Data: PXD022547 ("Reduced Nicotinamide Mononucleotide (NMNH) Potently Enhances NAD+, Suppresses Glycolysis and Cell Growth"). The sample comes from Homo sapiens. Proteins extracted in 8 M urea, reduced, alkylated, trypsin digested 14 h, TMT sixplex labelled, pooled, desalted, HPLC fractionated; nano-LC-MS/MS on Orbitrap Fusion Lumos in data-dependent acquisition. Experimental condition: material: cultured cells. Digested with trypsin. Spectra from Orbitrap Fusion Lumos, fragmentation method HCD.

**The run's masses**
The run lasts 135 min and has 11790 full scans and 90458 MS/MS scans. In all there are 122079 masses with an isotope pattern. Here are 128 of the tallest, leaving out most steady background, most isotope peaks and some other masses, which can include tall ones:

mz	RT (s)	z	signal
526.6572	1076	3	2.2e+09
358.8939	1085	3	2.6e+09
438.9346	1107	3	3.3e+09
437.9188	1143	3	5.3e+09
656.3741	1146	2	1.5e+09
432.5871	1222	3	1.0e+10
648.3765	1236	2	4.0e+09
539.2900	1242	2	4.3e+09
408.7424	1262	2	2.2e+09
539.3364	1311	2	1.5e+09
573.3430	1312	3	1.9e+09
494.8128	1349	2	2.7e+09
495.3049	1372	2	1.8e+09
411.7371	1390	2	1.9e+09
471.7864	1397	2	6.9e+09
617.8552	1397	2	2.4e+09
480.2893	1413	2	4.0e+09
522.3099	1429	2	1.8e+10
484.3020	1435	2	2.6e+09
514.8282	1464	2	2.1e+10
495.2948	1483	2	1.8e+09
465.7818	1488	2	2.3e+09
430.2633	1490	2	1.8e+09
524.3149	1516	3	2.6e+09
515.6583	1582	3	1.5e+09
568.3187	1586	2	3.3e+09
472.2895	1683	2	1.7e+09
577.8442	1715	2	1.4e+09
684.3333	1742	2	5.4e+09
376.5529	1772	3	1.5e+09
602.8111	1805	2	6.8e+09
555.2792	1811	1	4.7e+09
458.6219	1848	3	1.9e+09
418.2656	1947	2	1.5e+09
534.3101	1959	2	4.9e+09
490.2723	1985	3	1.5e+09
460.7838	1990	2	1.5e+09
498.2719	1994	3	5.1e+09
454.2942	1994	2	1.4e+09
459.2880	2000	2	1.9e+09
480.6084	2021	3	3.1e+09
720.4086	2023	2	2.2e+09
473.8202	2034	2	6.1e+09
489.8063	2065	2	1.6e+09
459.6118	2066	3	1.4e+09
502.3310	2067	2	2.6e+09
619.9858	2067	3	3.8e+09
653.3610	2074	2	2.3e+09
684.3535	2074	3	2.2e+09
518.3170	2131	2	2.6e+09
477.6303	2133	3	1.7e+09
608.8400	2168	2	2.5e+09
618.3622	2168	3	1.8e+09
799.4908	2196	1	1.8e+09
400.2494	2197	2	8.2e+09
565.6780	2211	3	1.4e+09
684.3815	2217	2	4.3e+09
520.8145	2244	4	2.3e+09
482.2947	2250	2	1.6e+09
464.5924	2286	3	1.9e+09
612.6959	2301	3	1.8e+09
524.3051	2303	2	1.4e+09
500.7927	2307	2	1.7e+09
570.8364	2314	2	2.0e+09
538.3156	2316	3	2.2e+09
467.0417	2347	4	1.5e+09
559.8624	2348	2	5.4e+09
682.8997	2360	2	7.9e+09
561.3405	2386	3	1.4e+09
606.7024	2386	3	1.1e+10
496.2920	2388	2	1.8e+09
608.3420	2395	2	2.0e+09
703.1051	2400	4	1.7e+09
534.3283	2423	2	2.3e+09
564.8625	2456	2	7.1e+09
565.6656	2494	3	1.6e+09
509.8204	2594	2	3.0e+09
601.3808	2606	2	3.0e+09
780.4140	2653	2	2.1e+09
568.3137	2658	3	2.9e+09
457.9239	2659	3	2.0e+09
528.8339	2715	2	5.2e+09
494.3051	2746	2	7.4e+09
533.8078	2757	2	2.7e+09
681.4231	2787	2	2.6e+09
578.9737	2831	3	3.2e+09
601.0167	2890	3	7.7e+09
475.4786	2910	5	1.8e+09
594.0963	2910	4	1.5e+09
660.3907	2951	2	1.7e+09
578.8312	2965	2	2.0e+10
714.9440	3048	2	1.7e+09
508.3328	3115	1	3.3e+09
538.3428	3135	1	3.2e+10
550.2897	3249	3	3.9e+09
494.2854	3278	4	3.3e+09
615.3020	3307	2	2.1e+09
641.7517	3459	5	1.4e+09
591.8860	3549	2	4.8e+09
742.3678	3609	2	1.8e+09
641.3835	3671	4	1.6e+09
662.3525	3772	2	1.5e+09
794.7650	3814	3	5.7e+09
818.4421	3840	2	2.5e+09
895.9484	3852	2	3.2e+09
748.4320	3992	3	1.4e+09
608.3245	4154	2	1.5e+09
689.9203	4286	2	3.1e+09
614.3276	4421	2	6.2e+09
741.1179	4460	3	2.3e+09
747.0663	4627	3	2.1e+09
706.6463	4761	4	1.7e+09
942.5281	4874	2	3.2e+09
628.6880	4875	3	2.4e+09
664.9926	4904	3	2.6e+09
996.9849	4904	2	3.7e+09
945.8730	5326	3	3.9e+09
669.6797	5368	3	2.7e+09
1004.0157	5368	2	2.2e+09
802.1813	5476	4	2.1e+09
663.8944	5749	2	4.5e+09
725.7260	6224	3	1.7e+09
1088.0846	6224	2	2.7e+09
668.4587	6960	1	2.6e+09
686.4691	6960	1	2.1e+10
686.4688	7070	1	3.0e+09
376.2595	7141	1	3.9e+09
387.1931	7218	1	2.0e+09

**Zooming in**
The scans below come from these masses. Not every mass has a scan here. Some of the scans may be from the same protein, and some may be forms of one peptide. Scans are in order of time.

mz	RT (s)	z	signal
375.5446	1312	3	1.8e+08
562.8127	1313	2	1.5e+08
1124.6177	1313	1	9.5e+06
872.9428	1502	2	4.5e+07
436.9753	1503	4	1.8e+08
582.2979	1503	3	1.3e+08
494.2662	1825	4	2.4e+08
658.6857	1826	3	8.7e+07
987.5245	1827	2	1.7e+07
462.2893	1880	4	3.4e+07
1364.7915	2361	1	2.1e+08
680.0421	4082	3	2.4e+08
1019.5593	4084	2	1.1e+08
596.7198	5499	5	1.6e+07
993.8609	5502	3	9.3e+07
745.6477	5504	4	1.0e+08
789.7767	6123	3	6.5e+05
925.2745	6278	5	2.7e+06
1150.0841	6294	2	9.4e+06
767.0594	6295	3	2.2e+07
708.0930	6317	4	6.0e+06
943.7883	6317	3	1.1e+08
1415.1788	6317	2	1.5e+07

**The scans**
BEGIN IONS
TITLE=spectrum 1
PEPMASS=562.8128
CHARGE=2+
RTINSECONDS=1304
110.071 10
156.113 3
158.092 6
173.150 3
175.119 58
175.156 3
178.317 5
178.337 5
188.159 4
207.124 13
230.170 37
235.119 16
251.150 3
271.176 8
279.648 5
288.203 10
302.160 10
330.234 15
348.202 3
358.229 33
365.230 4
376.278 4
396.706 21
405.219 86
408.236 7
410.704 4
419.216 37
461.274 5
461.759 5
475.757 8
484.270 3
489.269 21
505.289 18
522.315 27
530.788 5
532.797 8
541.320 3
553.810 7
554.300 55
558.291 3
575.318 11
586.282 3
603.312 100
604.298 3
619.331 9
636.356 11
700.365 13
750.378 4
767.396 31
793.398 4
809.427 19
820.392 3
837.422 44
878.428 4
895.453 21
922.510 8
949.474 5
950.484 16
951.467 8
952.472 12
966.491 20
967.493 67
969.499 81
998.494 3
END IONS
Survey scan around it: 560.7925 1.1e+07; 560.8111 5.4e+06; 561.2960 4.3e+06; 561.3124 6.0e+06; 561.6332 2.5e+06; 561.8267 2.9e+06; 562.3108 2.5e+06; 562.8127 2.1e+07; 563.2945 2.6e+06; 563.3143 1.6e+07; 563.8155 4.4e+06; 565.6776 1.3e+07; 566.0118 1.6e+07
Plausible peptides:
* (tmt)-QMNPHIR, probability 99%
Matched peaks: imm H (110.071), y1-NH3 (158.092), y1 (175.119), int(PH-CO) (207.124), intact tag (230.170), int(PH) (235.119), int(HI) (251.150), y2-NH3 (271.176), y2 (288.203), a1 (330.234), int(PHI) (348.202), b1 (358.229), y3-NH3 (408.236), b5-NH3^2 (410.704), b5^2 (419.216), a2 (461.274), b6^2 (475.757), b2 (489.269), y4-NH3 (505.289), y4 (522.315), precursor-H2O^2 (553.810), precursor-NH3^2 (554.300), a3 (575.318), b3-NH3 (586.282), b3 (603.312), y5-NH3 (619.331), y5 (636.356), b4 (700.365), y6-NH3 (750.378), y6 (767.396), a5 (809.427), b5-NH3 (820.392), b5 (837.422)

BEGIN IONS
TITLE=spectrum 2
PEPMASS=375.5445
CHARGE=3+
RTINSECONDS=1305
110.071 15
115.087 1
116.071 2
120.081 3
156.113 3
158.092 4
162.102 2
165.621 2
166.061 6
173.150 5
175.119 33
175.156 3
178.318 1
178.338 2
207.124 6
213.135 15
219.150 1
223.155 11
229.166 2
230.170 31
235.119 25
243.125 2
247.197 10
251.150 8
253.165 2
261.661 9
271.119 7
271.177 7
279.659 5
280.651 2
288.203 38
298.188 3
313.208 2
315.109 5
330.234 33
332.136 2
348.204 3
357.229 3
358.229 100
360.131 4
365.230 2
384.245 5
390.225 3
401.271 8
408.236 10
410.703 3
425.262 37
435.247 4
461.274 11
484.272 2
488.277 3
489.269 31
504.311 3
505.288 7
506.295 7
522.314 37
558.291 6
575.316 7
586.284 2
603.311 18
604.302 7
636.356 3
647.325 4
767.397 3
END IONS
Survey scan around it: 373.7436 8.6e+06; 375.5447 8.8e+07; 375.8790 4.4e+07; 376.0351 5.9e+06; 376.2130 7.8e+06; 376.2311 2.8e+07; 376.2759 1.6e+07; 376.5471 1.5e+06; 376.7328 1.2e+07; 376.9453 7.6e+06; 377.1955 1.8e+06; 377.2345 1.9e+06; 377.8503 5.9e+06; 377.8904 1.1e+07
The same neutral mass as scan 1, in a different charge state and at about the same time. The peaks in common include scan 1's b1, b2, b3, y1, y2, y4, y5 and y6.
Plausible peptides:
* (tmt)-QMNPHIR, probability 99%
Matched peaks: imm H (110.071), y1-NH3 (158.092), y1 (175.119), int(PH-CO) (207.124), y3^2 (213.135), int(HI-CO) (223.155), intact tag (230.170), int(PH) (235.119), int(HI) (251.150), y4^2 (261.661), y2-NH3 (271.177), y2 (288.203), a1 (330.234), int(PHI) (348.204), b1 (358.229), y3-NH3 (408.236), b5-NH3^2 (410.703), y3 (425.262), a2 (461.274), b2 (489.269), y4-NH3 (505.288), y4 (522.314), a3 (575.316), b3-NH3 (586.284), b3 (603.311), y5 (636.356), y6 (767.397)

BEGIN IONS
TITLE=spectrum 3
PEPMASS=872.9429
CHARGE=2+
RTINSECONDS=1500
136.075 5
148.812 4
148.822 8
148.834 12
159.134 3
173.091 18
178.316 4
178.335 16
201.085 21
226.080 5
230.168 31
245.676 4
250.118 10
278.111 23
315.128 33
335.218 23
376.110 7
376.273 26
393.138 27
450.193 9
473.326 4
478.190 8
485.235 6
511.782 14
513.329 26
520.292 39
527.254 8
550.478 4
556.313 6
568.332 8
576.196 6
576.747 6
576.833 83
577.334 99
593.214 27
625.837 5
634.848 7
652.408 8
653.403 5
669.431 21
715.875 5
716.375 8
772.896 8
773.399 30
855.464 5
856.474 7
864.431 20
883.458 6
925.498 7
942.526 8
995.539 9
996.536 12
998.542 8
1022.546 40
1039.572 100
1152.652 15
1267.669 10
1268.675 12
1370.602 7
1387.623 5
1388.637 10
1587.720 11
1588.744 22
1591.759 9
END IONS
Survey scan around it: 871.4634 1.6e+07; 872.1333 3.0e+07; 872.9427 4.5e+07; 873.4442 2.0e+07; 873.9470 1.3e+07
Plausible peptides:
* AENYDIPSADRHK(tmt), probability 99%
Matched peaks: imm Y (136.075), a2 (173.091), b2 (201.085), intact tag (230.168), int(NY-CO) (250.118), int(NY) (278.111), b3 (315.128), y1 (376.273), int(NYD) (393.138), a4 (450.193), b4 (478.190), y7-NH3^2 (511.782), y2 (513.329), y7^2 (520.292), int(PSADR) (527.254), b5-NH3 (576.196), y8^2 (576.833), y8^2 iso1 (577.334), b5 (593.214), y9-NH3^2 (625.837), y3-NH3 (652.408), y3 (669.431), y10^2 (715.875), y11^2 (772.896), precursor-NH3^2 (864.431), y6-NH3 (925.498), y6 (942.526), y7-NH3 (1022.546), y7 (1039.572), y8 (1152.652), y9 (1267.669), y9 iso1 (1268.675)

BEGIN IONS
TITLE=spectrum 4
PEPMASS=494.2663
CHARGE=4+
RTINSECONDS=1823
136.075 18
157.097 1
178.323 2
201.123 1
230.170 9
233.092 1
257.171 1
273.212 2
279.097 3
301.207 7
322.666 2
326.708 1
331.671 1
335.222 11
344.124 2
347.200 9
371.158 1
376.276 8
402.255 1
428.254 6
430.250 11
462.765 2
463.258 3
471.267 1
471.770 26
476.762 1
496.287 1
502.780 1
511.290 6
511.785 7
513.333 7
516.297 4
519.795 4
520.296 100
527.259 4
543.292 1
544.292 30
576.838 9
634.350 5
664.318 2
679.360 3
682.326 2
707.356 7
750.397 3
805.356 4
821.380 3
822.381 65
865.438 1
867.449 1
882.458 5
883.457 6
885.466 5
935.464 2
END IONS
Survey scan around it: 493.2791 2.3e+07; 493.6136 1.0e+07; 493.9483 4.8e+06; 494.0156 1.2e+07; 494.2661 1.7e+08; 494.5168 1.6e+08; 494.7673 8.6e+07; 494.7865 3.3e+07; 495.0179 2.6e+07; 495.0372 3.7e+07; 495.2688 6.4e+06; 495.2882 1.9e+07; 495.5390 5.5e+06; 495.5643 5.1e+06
Against scan 3, this peptide measures about 229.16 Da heavier. Recurring here: scan 3's y1, y2, y7^2 and y8^2. Shifted by that mass: that scan's b2 to 430.250, b3 to 544.292, b4 to 707.356, b5 to 822.381.
Plausible peptides:
* (tmt)-AENYDIPSADRHK(tmt), probability 99%
Matched peaks: imm Y (136.075), intact tag (230.170), y2^2 (257.171), a1 (273.212), int(YD) (279.097), b1 (301.207), y3-NH3^2 (326.708), y3^2 (335.222), y7^3 (347.200), int(PSAD) (371.158), y1 (376.276), a2 (402.255), y5^2 (428.254), b2 (430.250), y6-H2O^2 (462.765), y6-NH3^2 (463.258), y6^2 (471.770), y7-H2O^2 (511.290), y7-NH3^2 (511.785), y2 (513.333), a3 (516.297), y7^2 (520.296), int(PSADR) (527.259), b3 (544.292), y8^2 (576.838), y9^2 (634.350), int(PSADRH) (664.318), a4 (679.360), b4 (707.356), b5-NH3 (805.356), b5 (822.381), b6 (935.464)

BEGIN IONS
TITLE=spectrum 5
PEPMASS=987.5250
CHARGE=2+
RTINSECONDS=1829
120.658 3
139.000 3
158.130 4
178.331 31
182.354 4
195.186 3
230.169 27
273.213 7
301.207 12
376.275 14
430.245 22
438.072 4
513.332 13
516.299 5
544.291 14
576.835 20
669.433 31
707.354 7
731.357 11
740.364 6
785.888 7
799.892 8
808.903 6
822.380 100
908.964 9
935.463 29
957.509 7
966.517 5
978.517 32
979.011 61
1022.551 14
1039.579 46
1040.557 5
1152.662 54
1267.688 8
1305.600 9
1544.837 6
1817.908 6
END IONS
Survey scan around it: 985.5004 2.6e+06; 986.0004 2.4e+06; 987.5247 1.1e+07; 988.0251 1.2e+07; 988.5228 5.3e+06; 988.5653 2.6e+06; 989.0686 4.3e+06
Same neutral mass as scan 4, in a different charge state and at about the same time. Recurring here: scan 4's b2, b3, b4, b5, b6, y1, y2 and y8^2.
Plausible peptides:
* (tmt)-AENYDIPSADRHK(tmt), probability 99%
Matched peaks: intact tag (230.169), a1 (273.213), b1 (301.207), y1 (376.275), b2 (430.245), y2 (513.332), a3 (516.299), b3 (544.291), y8^2 (576.835), y3 (669.433), b4 (707.354), b11^2 (731.357), b12^2 (799.892), b5 (822.380), b6 (935.463), precursor-H2O^2 (978.517), precursor-NH3^2 (979.011), y7-NH3 (1022.551), y7 (1039.579), y8 (1152.662), y9 (1267.688), b10 (1305.600)

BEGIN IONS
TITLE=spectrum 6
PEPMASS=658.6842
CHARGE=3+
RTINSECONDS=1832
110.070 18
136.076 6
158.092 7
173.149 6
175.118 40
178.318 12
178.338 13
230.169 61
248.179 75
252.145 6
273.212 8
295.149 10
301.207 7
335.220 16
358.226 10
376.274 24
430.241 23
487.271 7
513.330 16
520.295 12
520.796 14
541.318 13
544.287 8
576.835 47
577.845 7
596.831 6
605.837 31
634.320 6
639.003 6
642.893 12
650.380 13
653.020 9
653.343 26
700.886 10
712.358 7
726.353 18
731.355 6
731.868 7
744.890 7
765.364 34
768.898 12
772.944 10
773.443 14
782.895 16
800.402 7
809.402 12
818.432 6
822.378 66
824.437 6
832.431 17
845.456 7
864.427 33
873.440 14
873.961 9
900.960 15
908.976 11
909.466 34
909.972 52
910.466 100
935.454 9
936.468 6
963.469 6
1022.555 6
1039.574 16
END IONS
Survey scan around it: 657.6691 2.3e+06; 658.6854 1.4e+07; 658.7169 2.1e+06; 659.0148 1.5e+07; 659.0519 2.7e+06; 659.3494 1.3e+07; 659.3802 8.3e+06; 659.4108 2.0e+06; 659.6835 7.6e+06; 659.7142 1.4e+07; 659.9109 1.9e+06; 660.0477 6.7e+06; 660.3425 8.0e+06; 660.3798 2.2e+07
The same neutral mass as scan 5, at another charge and at about the same time. Recurring here: scan 5's b3, b5, b6, b11^2, y1, y2, y7 and y8^2.
Plausible peptides:
* (tmt)-AENYDIPSADRHK(tmt), probability 99%
Matched peaks: imm H (110.070), imm Y (136.076), intact tag (230.169), a1 (273.212), b1 (301.207), y3^2 (335.220), y1 (376.274), b2 (430.241), y2 (513.330), y7^2 (520.295), y7^2 iso1 (520.796), b3 (544.287), y8^2 (576.835), precursor-NH3^3 (653.020), b11^2 (731.355), b5 (822.378), b6 (935.454), y7-NH3 (1022.555), y7 (1039.574)

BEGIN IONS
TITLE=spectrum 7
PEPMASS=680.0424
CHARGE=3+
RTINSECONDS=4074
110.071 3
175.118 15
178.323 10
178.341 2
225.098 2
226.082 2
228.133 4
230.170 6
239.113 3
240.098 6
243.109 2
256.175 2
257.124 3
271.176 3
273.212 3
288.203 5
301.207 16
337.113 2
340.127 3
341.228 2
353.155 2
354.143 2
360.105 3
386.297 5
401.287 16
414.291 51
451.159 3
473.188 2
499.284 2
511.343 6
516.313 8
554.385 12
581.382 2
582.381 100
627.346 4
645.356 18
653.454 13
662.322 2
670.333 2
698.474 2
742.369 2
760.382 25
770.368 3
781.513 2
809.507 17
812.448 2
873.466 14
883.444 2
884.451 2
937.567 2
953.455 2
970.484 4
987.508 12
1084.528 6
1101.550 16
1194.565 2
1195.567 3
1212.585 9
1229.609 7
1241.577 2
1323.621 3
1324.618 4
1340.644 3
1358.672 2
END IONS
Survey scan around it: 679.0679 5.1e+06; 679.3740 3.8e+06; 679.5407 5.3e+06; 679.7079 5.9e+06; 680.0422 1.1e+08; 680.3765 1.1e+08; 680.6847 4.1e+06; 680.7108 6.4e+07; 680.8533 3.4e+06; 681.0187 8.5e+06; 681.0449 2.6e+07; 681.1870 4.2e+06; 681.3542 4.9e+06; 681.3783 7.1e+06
Plausible peptides:
* (tmt)-ALPAVQQNNLDEDLIR, probability 99%
Matched peaks: y1 (175.118), int(VQ) (228.133), intact tag (230.170), int(QN) (243.109), int(QQ) (257.124), y2-NH3 (271.176), a1 (273.212), y2 (288.203), b1 (301.207), int(DED) (360.105), a2 (386.297), y3 (401.287), b2 (414.291), int(LDED) (473.188), y4-NH3 (499.284), b3 (511.343), y4 (516.313), a4 (554.385), b4 (582.381), y5-H2O (627.346), y5 (645.356), y11-H2O^2 (670.333), y6-H2O (742.369), y6 (760.382), a6 (781.513), b6 (809.507), y7 (873.466), b7 (937.567), y8-NH3 (970.484), y8 (987.508), y9-NH3 (1084.528), y9 (1101.550), y10-NH3 (1212.585), y10 (1229.609), y11-NH3 (1340.644)

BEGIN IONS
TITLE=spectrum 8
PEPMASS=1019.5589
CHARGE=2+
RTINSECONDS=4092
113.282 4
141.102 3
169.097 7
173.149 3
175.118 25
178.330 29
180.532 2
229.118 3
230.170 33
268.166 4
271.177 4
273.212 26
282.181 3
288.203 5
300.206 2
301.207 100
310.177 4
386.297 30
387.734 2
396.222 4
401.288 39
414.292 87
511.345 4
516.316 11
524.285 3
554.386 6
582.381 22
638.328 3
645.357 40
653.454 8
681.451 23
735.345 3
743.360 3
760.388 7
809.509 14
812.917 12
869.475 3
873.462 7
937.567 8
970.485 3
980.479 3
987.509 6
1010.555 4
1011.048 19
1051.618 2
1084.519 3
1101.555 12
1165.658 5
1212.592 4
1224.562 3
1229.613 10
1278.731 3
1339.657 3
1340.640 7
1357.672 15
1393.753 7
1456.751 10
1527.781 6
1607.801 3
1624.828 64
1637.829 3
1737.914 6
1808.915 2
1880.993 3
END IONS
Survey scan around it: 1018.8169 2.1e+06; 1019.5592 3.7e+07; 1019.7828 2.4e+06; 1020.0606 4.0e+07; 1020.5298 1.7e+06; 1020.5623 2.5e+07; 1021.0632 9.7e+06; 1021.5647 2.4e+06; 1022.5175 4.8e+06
Same neutral mass as scan 7, at another charge and at about the same time. The peaks in common include that scan's y3, y4, y5, y6, y7, y8, y9 and y10.
Plausible peptides:
* (tmt)-ALPAVQQNNLDEDLIR, probability 99%
Matched peaks: int(PA-CO) (141.102), int(PA) (169.097), y1 (175.118), int(LD) (229.118), intact tag (230.170), int(PAV) (268.166), y2-NH3 (271.177), a1 (273.212), int(LPA) (282.181), y2 (288.203), b1 (301.207), a2 (386.297), int(PAVQ) (396.222), y3 (401.288), b2 (414.292), b3 (511.345), y4 (516.316), int(PAVQQ) (524.285), a4 (554.386), b4 (582.381), int(PAVQQN) (638.328), y5 (645.357), a5 (653.454), b5 (681.451), y6-NH3 (743.360), y6 (760.388), b6 (809.509), y14^2 (812.917), y7 (873.462), b7 (937.567), y8-NH3 (970.485), y8 (987.509), precursor-H2O^2 (1010.555), precursor-NH3^2 (1011.048), b8 (1051.618), y9-NH3 (1084.519), y9 (1101.555), b9 (1165.658), y10-NH3 (1212.592), y10 (1229.613), b10 (1278.731), y11-H2O (1339.657), y11-NH3 (1340.640), y11 (1357.672), b11 (1393.753), y12 (1456.751), y13 (1527.781), y14-NH3 (1607.801), y14 (1624.828), b13 (1637.829), y15 (1737.914)

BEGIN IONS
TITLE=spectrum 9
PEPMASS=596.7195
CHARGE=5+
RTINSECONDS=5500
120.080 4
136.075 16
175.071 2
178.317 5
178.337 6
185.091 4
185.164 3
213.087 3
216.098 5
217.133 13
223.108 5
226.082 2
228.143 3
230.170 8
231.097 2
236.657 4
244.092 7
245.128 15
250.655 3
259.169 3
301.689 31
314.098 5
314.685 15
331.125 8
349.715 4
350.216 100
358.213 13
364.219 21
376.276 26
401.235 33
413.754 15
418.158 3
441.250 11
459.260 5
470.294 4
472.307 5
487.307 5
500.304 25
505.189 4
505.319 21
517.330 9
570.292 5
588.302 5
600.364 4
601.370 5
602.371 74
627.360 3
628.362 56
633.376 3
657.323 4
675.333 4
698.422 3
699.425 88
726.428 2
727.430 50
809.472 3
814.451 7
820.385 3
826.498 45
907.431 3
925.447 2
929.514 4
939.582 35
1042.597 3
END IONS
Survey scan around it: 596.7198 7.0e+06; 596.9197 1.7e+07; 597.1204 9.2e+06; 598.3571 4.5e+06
Plausible peptides:
* (tmt)-GNVQVVIPFLTESYSSSQDPPEK(tmt), probability 99%
Matched peaks: imm F (120.080), imm Y (136.075), int(SS) (175.071), int(DP-CO) (185.091), int(DP) (213.087), int(SQ) (216.098), int(PF-CO) (217.133), intact tag (230.170), int(TE) (231.097), int(QD) (244.092), int(PF) (245.128), y3^2 (301.689), int(SQD) (331.125), y4^2 (350.216), int(IPF) (358.213), y1 (376.276), b2 (401.235), int(SSQD) (418.158), int(PFLT) (459.260), a3 (472.307), y2-H2O (487.307), b3 (500.304), y2 (505.319), int(PFLTE) (588.302), a4 (600.364), y3 (602.371), b4 (628.362), int(PFLTES) (675.333), y4 (699.425), b5 (727.430), b6-NH3 (809.472), y5 (814.451), b6 (826.498), b7 (939.582)

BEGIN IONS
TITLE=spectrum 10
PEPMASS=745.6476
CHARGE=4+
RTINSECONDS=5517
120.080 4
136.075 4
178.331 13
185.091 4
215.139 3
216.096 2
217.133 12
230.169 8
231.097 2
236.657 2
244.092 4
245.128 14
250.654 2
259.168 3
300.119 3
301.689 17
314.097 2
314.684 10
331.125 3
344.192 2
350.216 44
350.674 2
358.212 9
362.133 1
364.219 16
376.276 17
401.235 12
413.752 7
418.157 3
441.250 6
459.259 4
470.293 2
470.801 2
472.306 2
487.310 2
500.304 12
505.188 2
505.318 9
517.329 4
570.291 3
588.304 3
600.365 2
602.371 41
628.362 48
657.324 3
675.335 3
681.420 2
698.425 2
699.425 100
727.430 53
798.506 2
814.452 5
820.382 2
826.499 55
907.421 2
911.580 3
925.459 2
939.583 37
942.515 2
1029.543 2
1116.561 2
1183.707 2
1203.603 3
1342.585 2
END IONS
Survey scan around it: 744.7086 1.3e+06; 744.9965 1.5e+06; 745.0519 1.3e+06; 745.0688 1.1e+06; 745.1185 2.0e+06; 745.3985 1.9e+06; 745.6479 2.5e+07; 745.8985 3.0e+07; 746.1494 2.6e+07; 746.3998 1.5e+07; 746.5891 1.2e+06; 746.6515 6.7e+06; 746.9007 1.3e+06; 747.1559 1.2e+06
Same neutral mass as scan 9, in a different charge state and at about the same time. Shared peaks include scan 9's b7, y1, y2, y3, y3^2, y4, y4^2 and y5.
Plausible peptides:
* (tmt)-GNVQVVIPFLTESYSSSQDPPEK(tmt), probability 99%
Matched peaks: imm F (120.080), imm Y (136.075), int(LT) (215.139), int(PF-CO) (217.133), intact tag (230.169), int(TE) (231.097), int(QD) (244.092), int(PF) (245.128), y3^2 (301.689), int(SQD) (331.125), y4^2 (350.216), int(IPF) (358.212), y1 (376.276), b2 (401.235), int(SSQD) (418.157), int(PFLT) (459.259), a3 (472.306), y2-H2O (487.310), b3 (500.304), y2 (505.318), int(PFLTE) (588.304), a4 (600.365), y3 (602.371), b4 (628.362), int(PFLTES) (675.335), y4-H2O (681.420), y4 (699.425), b5 (727.430), a6 (798.506), y5 (814.452), b6 (826.499), b7 (939.583), y6 (942.515), y7 (1029.543), b9 (1183.707), y9 (1203.603)

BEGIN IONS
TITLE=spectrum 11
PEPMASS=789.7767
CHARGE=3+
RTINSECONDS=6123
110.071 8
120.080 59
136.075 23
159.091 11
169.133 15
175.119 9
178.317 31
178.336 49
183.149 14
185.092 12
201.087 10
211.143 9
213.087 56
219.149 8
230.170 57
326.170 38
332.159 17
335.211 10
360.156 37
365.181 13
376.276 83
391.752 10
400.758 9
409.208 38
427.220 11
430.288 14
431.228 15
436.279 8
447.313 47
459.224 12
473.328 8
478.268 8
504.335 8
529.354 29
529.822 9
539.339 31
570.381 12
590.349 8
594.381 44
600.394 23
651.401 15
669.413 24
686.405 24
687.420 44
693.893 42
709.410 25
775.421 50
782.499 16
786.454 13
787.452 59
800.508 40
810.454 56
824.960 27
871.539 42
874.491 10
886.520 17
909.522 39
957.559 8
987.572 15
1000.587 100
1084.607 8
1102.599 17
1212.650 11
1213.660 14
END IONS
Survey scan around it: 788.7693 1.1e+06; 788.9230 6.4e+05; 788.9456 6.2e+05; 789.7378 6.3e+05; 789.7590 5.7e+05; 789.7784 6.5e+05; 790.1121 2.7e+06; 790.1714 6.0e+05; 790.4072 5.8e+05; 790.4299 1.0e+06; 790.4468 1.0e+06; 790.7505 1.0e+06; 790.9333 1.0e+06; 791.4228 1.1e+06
Plausible peptides:
* (tmt)-SLVASLAEPDFVVTDFAK(tmt), probability 99%
Matched peaks: imm F (120.080), int(PD-CO) (185.092), int(AE) (201.087), int(PD) (213.087), intact tag (230.170), int(PDF) (360.156), y1 (376.276), b2 (430.288), y2 (447.313), int(PDFV) (459.224), b3 (529.354), y3 (594.381), b4 (600.394), b5-H2O (669.413), b5 (687.420), y4 (709.410), b6-H2O (782.499), b6 (800.508), y5 (810.454), b7 (871.539), y6 (909.522), b8 (1000.587)

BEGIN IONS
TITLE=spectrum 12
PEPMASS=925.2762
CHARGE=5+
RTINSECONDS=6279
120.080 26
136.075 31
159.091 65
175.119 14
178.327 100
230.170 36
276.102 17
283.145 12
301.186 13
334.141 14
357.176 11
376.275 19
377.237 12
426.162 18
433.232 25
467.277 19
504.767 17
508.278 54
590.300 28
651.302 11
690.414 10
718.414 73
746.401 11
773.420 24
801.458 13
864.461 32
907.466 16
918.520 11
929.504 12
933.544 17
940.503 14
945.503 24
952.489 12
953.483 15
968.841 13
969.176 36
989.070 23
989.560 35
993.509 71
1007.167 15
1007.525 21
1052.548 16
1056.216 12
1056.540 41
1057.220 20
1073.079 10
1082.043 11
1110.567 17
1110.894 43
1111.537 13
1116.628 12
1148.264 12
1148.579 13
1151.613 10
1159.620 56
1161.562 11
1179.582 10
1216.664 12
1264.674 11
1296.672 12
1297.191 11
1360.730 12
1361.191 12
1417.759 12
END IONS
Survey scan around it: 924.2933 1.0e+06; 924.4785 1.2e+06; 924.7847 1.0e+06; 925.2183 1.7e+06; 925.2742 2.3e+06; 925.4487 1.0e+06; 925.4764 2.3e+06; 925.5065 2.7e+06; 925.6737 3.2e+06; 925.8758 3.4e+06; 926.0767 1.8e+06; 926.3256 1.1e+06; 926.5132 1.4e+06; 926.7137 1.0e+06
Plausible peptides:
* (tmt)-FMPIM(ox)QWLYFDALEC(cam)LPEDK(tmt)EVLTEDK(tmt)C(cam)LQR at M+1, probability 99%
Matched peaks: imm F (120.080), imm Y (136.075), imm W (159.091), y1 (175.119), intact tag (230.170), int(M(ox)Q) (276.102), int(FDA) (334.141), b1 (377.237), int(YFD) (426.162), y5^2 (467.277), b2 (508.278), b4 (718.414), int(DK(tmt)C(cam)L) (746.401), y15^3 (773.420), y17^3 (864.461), y18^3 (907.466), b6-CH4SO (929.504), y5 (933.544), y20^3 (968.841), y20^3 iso1 (969.176), y12^2 (989.070), b6 (993.509), y21^3 (1007.167), y22^3 (1056.216), y23^3 (1110.567), y23^3 iso1 (1110.894), y24^3 (1148.264), y15^2 (1159.620), b7-H2O (1161.562), b7 (1179.582), y18^2 (1360.730)

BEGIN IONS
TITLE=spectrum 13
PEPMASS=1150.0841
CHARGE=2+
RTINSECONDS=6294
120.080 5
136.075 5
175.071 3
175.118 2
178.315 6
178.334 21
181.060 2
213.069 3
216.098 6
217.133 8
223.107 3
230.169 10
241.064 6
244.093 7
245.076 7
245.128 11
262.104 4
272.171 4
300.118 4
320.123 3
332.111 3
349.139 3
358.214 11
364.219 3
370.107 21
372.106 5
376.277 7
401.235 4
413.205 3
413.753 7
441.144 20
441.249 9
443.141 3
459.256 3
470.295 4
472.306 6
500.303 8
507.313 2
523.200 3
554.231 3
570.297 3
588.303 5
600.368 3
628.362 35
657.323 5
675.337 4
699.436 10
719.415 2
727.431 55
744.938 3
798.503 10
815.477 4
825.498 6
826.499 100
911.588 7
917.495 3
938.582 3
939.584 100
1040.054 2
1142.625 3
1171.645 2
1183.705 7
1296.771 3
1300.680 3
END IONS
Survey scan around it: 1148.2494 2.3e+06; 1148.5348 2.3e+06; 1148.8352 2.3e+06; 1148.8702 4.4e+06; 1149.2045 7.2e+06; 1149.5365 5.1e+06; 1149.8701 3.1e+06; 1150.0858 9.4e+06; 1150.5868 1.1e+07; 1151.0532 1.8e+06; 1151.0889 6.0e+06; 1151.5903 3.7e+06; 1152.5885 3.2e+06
Against scan 9, this peptide measures about 680.41 Da lighter. Shared peaks include scan 9's b2, b3, b4, b5, b6 and b7.
Plausible peptides:
* (tmt)-GNVQVVIPFLTESYSSSQD, probability 99%
Matched peaks: imm F (120.080), imm Y (136.075), int(SS) (175.071), int(SQ) (216.098), int(PF-CO) (217.133), intact tag (230.169), y2-H2O (244.093), y2-NH3 (245.076), int(PF) (245.128), y2 (262.104), y3-NH3 (332.111), y3 (349.139), int(IPF) (358.214), b2 (401.235), int(NVQV) (441.249), a3 (472.306), b3 (500.303), y5 (523.200), int(PFLTE) (588.303), a4 (600.368), b4 (628.362), int(PFLTES) (675.337), a5 (699.436), b5 (727.431), a6 (798.503), b6 (826.499), a7 (911.588), b7 (939.584), b9 (1183.705)

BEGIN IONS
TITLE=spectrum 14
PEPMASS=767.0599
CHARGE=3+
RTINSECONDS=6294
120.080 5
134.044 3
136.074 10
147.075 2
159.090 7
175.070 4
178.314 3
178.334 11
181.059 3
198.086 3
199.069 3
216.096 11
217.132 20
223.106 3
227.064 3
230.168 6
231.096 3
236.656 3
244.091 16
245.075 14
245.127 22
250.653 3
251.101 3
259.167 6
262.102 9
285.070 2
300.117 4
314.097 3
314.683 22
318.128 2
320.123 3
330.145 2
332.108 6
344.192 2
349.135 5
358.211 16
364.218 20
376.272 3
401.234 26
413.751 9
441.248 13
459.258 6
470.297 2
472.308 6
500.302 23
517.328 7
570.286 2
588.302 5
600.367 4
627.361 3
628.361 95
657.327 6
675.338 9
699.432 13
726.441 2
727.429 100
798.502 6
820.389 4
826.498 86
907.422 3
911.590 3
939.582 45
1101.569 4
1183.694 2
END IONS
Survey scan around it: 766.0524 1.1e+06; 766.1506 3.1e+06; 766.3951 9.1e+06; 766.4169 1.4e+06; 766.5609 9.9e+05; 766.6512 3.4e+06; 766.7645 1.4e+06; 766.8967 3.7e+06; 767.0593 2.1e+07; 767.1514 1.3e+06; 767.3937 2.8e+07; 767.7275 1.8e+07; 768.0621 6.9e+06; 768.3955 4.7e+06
Same neutral mass as scan 13, at another charge and at about the same time. Recurring here: that scan's b3, b4, b5, b6, b7, b9, y2 and y3.
Plausible peptides:
* (tmt)-GNVQVVIPFLTESYSSSQD, probability 99%
Matched peaks: imm F (120.080), y1 (134.044), imm Y (136.074), int(SS-CO) (147.075), int(SS) (175.070), int(SQ-H2O) (198.086), int(SQ) (216.096), int(PF-CO) (217.132), int(SY-CO) (223.106), intact tag (230.168), int(TE) (231.096), y2-H2O (244.091), y2-NH3 (245.075), int(PF) (245.127), int(SY) (251.101), y2 (262.102), int(TES-H2O) (300.117), int(TES) (318.128), y3-NH3 (332.108), y3 (349.135), int(IPF) (358.211), b2 (401.234), int(NVQV) (441.248), int(PFLT) (459.258), a3 (472.308), b3 (500.302), int(PFLTE) (588.302), a4 (600.367), b4 (628.361), int(PFLTES) (675.338), a5 (699.432), b5 (727.429), a6 (798.502), b6 (826.498), a7 (911.590), b7 (939.582), b9 (1183.694)

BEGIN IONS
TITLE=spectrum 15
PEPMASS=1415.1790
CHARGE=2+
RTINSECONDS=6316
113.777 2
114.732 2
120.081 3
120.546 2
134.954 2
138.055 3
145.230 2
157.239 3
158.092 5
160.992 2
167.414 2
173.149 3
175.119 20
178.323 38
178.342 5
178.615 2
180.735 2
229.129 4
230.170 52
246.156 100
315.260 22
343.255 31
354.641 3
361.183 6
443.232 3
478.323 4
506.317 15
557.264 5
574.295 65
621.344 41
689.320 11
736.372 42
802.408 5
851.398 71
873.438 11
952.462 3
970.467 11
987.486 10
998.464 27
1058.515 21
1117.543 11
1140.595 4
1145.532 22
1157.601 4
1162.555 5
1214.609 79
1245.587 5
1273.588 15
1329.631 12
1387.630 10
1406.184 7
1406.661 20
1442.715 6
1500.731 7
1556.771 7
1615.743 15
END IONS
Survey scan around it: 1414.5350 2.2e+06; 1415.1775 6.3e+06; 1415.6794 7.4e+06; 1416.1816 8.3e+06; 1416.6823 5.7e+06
Plausible peptides:
* (tmt)-IYDDDFFQNLDGVANALDNVDAR, probability 99%
Matched peaks: imm F (120.081), y1-NH3 (158.092), y1 (175.119), y2-NH3 (229.129), intact tag (230.170), y2 (246.156), a1 (315.260), b1 (343.255), y3 (361.183), a2 (478.323), b2 (506.317), y5-NH3 (557.264), y5 (574.295), b3 (621.344), y6 (689.320), b4 (736.372), y7 (802.408), b5 (851.398), y8 (873.438), y9-NH3 (970.467), y9 (987.486), b6 (998.464), y10 (1058.515), a7 (1117.543), b7 (1145.532), y11 (1157.601), y12 (1214.609), b8 (1273.588), y13 (1329.631), b9 (1387.630), precursor-H2O^2 (1406.184), precursor-NH3^2 (1406.661), y14 (1442.715), b10 (1500.731), y15 (1556.771), b11 (1615.743)

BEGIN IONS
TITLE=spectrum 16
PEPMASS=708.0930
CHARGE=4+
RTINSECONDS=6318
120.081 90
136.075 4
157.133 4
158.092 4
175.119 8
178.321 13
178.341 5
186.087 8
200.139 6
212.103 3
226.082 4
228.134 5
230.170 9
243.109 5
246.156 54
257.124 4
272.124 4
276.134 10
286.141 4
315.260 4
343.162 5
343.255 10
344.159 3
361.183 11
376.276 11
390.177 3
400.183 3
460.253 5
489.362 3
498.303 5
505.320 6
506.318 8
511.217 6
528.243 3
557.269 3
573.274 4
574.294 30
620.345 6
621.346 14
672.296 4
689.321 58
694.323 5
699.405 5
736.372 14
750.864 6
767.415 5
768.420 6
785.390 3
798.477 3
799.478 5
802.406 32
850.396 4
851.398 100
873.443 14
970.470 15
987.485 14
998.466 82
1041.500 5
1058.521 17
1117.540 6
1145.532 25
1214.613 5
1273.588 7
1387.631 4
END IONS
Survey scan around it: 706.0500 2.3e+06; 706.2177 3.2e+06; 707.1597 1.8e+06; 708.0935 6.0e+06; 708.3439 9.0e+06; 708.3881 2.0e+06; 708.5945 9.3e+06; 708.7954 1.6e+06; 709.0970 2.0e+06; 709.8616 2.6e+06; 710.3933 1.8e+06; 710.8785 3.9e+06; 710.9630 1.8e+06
Same neutral mass as scan 15, at another charge and at about the same time. Recurring here: scan 15's y3, y5, y6, y7, y8, y9, y10 and y12.
Plausible peptides:
* (tmt)-IYDDDFFQNLDGVANALDNVDAR, probability 99%
Matched peaks: imm F (120.081), imm Y (136.075), y1-NH3 (158.092), y1 (175.119), int(AN) (186.087), int(NL-CO) (200.139), int(NL) (228.134), intact tag (230.170), int(QN) (243.109), y2 (246.156), int(ANA) (257.124), int(DGV) (272.124), int(FQ) (276.134), int(LDG) (286.141), a1 (315.260), int(NLD) (343.162), b1 (343.255), y3-NH3 (344.159), y3 (361.183), int(FQN) (390.177), int(NLDG) (400.183), y4 (460.253), b2 (506.318), y5-NH3 (557.269), y5 (574.294), b3 (621.346), y6-NH3 (672.296), y6 (689.321), b4 (736.372), y7 (802.406), b5 (851.398), y8 (873.443), a6 (970.470), y9 (987.485), b6 (998.466), y10-NH3 (1041.500), y10 (1058.521), a7 (1117.540), b7 (1145.532), y12 (1214.613), b8 (1273.588), b9 (1387.631)

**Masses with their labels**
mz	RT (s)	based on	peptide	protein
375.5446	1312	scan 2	(tmt)-QMNPHIR	UBA1
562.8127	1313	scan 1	(tmt)-QMNPHIR	UBA1
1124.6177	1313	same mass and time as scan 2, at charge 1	(tmt)-QMNPHIR	UBA1
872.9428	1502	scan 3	AENYDIPSADRHK(tmt)	UBA1
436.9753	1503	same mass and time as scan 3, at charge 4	AENYDIPSADRHK(tmt)	UBA1
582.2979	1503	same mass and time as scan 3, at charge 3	AENYDIPSADRHK(tmt)	UBA1
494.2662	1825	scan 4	(tmt)-AENYDIPSADRHK(tmt)	UBA1
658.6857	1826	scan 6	(tmt)-AENYDIPSADRHK(tmt)	UBA1
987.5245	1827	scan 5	(tmt)-AENYDIPSADRHK(tmt)	UBA1
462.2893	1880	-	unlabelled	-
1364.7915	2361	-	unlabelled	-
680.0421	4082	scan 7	(tmt)-ALPAVQQNNLDEDLIR	UBA1
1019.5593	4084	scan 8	(tmt)-ALPAVQQNNLDEDLIR	UBA1
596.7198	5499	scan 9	(tmt)-GNVQVVIPFLTESYSSSQDPPEK(tmt)	UBA1
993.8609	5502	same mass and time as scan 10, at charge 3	(tmt)-GNVQVVIPFLTESYSSSQDPPEK(tmt)	UBA1
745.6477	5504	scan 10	(tmt)-GNVQVVIPFLTESYSSSQDPPEK(tmt)	UBA1
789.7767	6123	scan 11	(tmt)-SLVASLAEPDFVVTDFAK(tmt)	UBA1
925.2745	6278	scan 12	(tmt)-FMPIM(ox)QWLYFDALEC(cam)LPEDK(tmt)EVLTEDK(tmt)C(cam)LQR at M+1	UBA1
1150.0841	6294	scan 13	(tmt)-GNVQVVIPFLTESYSSSQD	UBA1
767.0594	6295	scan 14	(tmt)-GNVQVVIPFLTESYSSSQD	UBA1
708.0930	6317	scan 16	(tmt)-IYDDDFFQNLDGVANALDNVDAR	UBA1
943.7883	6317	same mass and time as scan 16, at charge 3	(tmt)-IYDDDFFQNLDGVANALDNVDAR	UBA1
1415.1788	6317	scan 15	(tmt)-IYDDDFFQNLDGVANALDNVDAR	UBA1

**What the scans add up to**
- Scans 1, 2, 3, 4, 5, 6, 7, 8, 9, 10, 11, 12, 13, 14, 15 and 16: 8 peptides of Ubiquitin-like modifier-activating enzyme 1 (UBA1, P22314). These scans cover residues 305-322, 369-384, 417-447, 538-544, 559-581, 605-627 and 870-882 of its 1058 residues.